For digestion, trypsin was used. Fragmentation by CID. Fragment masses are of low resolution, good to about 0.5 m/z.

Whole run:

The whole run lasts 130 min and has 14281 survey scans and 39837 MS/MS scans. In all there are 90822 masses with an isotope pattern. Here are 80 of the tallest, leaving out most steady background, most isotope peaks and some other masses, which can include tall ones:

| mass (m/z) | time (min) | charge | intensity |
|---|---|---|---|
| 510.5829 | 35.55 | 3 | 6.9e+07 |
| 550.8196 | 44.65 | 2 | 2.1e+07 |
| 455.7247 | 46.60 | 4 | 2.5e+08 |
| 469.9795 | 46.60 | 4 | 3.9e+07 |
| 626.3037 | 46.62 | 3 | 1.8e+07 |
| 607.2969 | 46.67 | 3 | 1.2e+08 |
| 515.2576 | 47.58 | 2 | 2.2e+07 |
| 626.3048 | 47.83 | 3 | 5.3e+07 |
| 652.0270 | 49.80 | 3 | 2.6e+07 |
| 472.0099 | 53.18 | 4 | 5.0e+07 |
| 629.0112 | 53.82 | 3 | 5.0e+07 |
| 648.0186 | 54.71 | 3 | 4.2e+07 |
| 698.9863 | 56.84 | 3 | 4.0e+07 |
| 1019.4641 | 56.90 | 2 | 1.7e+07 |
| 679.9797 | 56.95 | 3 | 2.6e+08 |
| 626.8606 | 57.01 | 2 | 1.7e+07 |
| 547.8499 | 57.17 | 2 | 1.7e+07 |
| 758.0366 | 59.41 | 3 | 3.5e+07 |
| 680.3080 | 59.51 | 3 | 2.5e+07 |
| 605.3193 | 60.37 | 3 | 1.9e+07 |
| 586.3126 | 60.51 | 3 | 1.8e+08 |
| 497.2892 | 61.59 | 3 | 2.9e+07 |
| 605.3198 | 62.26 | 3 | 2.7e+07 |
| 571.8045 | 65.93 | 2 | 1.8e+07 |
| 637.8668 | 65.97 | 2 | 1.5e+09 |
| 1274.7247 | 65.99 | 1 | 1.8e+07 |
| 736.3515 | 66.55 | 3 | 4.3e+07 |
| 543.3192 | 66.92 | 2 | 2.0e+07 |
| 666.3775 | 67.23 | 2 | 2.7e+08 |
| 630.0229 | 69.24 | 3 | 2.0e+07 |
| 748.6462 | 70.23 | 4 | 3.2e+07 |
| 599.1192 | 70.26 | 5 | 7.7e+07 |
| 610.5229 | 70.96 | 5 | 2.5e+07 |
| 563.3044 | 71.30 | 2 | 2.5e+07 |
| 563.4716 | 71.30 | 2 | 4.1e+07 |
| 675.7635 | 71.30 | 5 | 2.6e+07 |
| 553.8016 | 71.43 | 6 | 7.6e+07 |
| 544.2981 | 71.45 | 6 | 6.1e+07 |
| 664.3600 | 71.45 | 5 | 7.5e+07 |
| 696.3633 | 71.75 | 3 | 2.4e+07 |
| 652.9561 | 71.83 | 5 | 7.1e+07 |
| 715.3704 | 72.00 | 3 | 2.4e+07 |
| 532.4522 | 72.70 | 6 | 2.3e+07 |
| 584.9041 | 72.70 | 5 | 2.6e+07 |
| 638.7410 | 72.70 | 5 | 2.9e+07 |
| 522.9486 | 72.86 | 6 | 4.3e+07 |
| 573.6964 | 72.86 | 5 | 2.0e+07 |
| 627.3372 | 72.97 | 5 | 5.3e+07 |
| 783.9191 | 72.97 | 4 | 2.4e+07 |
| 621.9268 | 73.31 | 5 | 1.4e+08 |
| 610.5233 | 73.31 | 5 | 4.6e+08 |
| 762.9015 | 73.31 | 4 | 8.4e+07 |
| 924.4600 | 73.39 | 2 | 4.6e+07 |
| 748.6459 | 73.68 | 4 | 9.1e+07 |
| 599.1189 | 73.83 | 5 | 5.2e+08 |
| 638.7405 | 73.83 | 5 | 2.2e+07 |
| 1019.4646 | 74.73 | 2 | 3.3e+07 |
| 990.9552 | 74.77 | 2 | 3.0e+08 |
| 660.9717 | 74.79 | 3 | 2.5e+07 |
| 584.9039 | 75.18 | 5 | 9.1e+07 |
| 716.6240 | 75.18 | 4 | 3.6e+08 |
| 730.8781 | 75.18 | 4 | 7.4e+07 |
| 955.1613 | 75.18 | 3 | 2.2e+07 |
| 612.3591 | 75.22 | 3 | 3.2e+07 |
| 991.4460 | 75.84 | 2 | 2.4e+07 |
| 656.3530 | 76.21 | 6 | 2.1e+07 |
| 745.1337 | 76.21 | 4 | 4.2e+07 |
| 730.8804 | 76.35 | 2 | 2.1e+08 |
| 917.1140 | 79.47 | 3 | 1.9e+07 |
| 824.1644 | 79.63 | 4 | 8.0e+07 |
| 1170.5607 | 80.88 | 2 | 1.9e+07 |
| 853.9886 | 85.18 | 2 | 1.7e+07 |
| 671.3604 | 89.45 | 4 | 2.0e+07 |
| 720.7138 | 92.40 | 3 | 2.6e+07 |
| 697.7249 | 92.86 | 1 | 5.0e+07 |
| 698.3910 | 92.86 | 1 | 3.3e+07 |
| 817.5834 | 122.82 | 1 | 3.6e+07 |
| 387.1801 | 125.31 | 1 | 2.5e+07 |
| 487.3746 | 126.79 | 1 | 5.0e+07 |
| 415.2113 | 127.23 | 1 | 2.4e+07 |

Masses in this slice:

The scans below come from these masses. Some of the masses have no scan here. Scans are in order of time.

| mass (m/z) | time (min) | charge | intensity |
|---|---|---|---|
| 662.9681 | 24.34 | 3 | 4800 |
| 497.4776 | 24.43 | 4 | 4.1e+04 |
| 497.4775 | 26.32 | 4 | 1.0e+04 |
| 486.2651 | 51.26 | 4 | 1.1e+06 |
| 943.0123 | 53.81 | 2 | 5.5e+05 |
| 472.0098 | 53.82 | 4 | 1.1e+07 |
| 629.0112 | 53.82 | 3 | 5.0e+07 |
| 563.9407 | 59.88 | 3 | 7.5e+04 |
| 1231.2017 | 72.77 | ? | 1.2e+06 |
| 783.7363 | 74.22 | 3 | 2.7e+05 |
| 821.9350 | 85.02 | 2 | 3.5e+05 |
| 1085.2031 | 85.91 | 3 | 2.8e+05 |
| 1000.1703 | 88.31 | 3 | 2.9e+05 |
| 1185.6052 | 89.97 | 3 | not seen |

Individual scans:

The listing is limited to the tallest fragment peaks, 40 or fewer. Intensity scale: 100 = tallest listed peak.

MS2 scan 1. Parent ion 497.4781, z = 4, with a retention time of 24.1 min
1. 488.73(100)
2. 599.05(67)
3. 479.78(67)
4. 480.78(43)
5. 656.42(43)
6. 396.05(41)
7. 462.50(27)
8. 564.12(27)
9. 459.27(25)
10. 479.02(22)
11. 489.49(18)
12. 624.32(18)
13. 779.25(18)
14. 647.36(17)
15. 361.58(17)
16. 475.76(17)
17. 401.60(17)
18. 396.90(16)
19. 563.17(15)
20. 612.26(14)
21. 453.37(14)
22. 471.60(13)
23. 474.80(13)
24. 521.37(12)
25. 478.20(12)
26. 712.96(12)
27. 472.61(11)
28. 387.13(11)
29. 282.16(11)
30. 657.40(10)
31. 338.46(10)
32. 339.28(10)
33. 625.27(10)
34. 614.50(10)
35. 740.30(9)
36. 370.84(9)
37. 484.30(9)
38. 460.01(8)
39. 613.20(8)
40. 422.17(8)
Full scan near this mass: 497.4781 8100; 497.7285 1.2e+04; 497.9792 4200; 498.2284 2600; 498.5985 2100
Fragment assignments: 612.26 -> y_6; 740.30 -> y_7; 599.05 -> y_11^2+; 656.42 -> y_12^2+; 712.96 -> y_13^2+; 563.17 -> b_5; 282.16 -> b_5^2+; 396.05 -> b_7^2+; 624.32 -> b_11^2+; 370.84 -> y_7^2+ or b_10^3+
Interpretation: C(cam)HAGHLN(deam)GVYHQGGTYSK
Conf.: confident

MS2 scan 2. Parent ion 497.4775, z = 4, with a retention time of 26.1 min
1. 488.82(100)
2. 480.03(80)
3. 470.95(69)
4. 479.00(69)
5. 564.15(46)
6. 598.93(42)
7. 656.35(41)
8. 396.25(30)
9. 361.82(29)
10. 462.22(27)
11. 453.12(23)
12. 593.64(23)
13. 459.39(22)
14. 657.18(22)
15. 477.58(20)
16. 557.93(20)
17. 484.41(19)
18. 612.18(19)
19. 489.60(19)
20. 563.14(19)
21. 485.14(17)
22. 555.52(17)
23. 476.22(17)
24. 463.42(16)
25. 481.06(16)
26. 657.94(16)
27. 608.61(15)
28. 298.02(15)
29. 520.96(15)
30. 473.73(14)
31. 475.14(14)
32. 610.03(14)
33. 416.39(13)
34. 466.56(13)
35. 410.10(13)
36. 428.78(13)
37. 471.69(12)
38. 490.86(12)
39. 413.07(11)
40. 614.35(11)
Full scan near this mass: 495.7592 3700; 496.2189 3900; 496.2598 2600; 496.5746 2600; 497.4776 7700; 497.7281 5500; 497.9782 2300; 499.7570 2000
Same precursor as scan 1, but 2 min later. The peaks in common include scan 1's b_5, b_7^2+, y_6, y_11^2+ and y_12^2+.
Fragment assignments: 612.18 -> y_6; 520.96 -> y_9^2+; 598.93 -> y_11^2+; 656.35 -> y_12^2+; 564.15 -> y_16^3+; 298.02 -> b_2; 563.14 -> b_5; 396.25 -> b_7^2+
Interpretation: C(cam)HAGHLN(deam)GVYHQGGTYSK
Conf.: fairly confident

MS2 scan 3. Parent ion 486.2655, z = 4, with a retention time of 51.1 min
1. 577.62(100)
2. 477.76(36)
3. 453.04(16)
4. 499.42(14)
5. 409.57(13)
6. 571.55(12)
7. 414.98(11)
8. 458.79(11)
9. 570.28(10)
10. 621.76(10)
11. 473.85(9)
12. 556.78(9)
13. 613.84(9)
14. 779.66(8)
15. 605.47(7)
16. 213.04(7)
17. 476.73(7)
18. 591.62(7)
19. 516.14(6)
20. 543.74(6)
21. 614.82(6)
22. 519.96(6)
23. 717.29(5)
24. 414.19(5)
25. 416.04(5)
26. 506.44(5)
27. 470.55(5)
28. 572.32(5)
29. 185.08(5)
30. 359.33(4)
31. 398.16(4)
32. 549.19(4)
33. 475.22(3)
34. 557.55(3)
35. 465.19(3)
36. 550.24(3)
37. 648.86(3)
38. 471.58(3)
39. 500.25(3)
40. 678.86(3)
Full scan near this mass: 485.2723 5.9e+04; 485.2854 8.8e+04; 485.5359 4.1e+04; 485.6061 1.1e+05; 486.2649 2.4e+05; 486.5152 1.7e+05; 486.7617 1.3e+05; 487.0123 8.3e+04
Fragment assignments: nothing assigned
Interpretation: none found

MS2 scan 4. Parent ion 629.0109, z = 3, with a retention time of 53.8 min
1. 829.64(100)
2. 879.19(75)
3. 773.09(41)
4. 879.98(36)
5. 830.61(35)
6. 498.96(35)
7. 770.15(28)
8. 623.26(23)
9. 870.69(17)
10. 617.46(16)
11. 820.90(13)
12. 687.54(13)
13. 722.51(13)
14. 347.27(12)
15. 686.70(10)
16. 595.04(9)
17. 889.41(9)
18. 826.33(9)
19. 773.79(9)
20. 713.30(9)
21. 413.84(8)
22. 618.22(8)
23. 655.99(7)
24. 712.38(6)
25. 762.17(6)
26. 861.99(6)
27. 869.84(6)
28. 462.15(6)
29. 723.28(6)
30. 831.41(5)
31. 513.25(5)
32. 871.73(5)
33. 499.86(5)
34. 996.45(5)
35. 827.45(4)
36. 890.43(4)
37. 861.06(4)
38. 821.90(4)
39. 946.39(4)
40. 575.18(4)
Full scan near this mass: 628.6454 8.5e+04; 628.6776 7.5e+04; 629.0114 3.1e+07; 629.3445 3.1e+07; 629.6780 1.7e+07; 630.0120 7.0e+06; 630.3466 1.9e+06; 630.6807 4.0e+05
Fragment assignments: 347.27 -> y_3; 462.15 -> y_4; 575.18 -> y_5; 826.33 -> y_7; 413.84 -> y_7^2+; 996.45 -> y_9; 498.96 -> y_9^2+; 686.70 -> y_12^2+; 722.51 -> y_13^2+; 773.09 -> y_14^2+; 829.64 -> y_15^2+; 879.19 -> y_16^2+; 513.25 -> b_5; 889.41 -> b_8; 946.39 -> b_9; 655.99 -> b_12^2+; 770.15 -> b_14^2+; 713.30 -> y_13-H2O^2+; 861.06 -> b_16-H2O^2+; 820.90 -> y_15-NH3^2+ or y_15-H2O^2+; 623.26 -> precursor-H2O^3+; 827.45 -> y_7 M+1; 890.43 -> b_8 M+1
Interpretation: KVITAFNDGLNHLDSLK
Conf.: confident

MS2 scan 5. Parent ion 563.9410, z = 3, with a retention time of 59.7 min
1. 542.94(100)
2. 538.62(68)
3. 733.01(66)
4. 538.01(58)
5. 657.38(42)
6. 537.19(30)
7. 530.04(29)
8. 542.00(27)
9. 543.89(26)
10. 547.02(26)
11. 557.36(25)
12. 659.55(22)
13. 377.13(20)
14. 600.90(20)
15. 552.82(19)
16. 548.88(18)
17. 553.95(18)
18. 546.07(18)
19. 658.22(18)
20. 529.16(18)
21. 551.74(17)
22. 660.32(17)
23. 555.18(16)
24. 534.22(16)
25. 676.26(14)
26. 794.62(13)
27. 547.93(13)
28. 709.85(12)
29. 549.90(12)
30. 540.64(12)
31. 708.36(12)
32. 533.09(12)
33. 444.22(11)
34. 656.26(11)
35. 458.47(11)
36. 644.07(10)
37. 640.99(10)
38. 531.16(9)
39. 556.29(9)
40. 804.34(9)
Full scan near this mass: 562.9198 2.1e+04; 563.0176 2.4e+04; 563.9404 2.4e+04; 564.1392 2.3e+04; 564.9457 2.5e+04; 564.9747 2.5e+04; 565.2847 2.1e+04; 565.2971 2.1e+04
Fragment assignments: 377.13 -> y_3; 676.26 -> y_5; 804.34 -> y_6; 529.16 -> b_4; 644.07 -> b_5; 600.90 -> b_9^2+; 657.38 -> b_10^2+
Interpretation: (cam)-READDLEQWITEK
Conf.: leaning

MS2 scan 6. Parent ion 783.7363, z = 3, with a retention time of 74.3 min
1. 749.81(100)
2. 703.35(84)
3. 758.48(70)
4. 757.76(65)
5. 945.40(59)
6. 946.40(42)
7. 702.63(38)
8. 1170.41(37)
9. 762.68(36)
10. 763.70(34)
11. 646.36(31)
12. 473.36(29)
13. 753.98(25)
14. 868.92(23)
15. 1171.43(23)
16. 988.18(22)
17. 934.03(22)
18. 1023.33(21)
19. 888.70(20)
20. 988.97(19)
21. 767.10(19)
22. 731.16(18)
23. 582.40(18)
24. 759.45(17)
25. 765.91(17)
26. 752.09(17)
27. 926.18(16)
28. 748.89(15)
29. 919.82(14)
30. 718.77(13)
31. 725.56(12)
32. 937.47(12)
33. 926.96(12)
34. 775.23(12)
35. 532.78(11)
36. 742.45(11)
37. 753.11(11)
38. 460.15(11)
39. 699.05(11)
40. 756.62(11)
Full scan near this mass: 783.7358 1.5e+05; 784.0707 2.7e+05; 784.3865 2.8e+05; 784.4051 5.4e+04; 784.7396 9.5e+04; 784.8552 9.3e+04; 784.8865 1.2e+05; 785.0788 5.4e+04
Fragment assignments: 460.15 -> y_4; 473.36 -> y_8^2+; 532.78 -> b_11^2+; 582.40 -> b_12^2+; 646.36 -> b_13^2+; 703.35 -> b_14^2+; 742.45 -> b_15-H2O^2+; 945.40 -> y_8 or b_18^2+
Interpretation: (cam)-HGGAVGIDGQDVQLPFLQGDLR
Conf.: doubtful

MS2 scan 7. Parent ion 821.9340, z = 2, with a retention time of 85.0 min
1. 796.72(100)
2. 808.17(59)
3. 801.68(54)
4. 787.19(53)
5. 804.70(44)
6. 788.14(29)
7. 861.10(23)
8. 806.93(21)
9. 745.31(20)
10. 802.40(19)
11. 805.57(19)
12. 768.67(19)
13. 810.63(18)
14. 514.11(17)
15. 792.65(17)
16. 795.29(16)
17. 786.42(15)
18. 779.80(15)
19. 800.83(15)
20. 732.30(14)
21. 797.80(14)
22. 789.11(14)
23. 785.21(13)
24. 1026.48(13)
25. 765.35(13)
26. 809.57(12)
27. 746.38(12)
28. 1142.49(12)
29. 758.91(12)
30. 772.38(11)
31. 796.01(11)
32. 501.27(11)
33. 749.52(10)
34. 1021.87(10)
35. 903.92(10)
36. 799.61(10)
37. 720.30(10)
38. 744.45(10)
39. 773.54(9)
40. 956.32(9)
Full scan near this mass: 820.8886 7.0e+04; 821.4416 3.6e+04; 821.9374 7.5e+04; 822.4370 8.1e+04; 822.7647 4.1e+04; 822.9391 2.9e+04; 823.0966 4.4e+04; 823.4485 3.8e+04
Fragment assignments: nothing assigned
Interpretation: not identified

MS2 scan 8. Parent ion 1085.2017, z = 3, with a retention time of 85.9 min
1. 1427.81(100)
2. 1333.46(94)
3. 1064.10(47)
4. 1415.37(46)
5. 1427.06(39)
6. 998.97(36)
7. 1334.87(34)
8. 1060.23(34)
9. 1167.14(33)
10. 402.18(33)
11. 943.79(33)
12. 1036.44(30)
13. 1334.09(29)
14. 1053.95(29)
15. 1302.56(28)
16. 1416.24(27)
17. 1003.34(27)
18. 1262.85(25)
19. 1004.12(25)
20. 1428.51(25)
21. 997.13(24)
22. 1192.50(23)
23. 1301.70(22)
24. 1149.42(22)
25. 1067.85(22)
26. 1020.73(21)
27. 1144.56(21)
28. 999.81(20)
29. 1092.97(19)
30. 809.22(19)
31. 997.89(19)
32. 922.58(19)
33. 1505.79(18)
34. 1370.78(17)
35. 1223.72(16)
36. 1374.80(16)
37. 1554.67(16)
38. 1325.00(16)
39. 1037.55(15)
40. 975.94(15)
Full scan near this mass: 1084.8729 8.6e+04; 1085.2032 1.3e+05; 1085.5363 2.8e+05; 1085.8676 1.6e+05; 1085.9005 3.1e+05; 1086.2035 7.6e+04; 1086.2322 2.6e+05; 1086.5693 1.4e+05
Fragment assignments: 1192.50 -> y_22^2+; 1333.46 -> y_24^2+; 1415.37 -> y_25^2+; 943.79 -> y_25^3+; 1144.56 -> b_19^2+; 1223.72 -> b_21^2+; 1302.56 -> b_23^2+; 1036.44 -> y_11-NH3; 1149.42 -> y_12-NH3; 1554.67 -> b_28^2+ or y_16-H2O; 1037.55 -> y_11-NH3 M+1
Interpretation: LLVVYPWTQRYFDSFGDLSSASAIM(ox)GN(deam)AK
Conf.: leaning

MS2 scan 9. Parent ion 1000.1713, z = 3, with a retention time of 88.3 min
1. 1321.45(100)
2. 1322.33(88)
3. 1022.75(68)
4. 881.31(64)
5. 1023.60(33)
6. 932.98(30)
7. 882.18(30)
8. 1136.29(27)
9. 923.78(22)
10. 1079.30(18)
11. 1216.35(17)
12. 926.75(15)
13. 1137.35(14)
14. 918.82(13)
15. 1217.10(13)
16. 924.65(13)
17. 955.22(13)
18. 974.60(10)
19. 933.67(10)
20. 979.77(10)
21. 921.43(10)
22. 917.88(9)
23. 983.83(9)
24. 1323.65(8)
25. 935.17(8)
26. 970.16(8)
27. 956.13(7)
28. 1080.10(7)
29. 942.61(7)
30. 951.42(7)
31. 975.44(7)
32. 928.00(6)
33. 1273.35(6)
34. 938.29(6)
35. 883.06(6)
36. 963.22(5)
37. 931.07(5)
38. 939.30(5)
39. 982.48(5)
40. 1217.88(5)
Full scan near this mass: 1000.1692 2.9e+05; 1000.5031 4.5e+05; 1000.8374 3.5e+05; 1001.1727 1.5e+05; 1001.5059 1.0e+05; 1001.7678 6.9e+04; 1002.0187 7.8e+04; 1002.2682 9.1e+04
Fragment assignments: 1022.75 -> y_17^2+; 1079.30 -> y_18^2+; 1136.29 -> y_19^2+; 1216.35 -> y_20^2+; 1321.45 -> y_22^2+; 881.31 -> y_22^3+; 917.88 -> y_15^2+ or y_23-H2O^3+
Interpretation: (cam)-GDQPLC(cam)NIPIENILAVERLEEESFR
Conf.: doubtful
Runners-up: GD(cam)QPLC(cam)NIPIENILAVERLEEESFR, doubtful
The fragments leave the site open.

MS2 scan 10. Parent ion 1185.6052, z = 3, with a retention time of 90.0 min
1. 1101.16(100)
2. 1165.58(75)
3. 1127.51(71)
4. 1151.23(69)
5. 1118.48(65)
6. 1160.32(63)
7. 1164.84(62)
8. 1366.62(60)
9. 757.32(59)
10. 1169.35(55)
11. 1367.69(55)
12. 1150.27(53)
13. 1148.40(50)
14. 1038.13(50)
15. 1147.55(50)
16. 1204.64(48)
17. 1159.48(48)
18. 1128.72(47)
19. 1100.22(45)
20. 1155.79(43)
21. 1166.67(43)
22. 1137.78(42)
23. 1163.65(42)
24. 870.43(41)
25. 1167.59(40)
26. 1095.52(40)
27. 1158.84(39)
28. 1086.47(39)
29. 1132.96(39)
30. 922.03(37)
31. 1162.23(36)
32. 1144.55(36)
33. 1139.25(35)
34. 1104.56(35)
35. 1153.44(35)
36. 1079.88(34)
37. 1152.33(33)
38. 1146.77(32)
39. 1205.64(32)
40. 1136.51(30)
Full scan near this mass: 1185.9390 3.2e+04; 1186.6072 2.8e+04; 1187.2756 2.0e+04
Fragment assignments: nothing assigned
Interpretation: no confident match

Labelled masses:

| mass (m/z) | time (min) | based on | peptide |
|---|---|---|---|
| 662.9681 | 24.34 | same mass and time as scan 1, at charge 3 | C(cam)HAGHLN(deam)GVYHQGGTYSK |
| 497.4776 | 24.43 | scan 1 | C(cam)HAGHLN(deam)GVYHQGGTYSK |
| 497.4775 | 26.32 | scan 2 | C(cam)HAGHLN(deam)GVYHQGGTYSK |
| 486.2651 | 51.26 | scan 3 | unlabelled |
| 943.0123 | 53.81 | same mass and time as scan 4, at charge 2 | KVITAFNDGLNHLDSLK |
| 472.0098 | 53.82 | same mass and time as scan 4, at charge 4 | KVITAFNDGLNHLDSLK |
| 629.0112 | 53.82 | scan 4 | KVITAFNDGLNHLDSLK |
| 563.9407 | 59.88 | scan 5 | (cam)-READDLEQWITEK (uncertain) |
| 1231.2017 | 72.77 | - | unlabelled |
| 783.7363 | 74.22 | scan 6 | (cam)-HGGAVGIDGQDVQLPFLQGDLR (only a guess) |
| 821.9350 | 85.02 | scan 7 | unlabelled |
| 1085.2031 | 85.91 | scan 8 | LLVVYPWTQRYFDSFGDLSSASAIM(ox)GN(deam)AK (uncertain) |
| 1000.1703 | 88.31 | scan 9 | (cam)-GDQPLC(cam)NIPIENILAVERLEEESFR (only a guess) |
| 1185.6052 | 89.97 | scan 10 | unlabelled |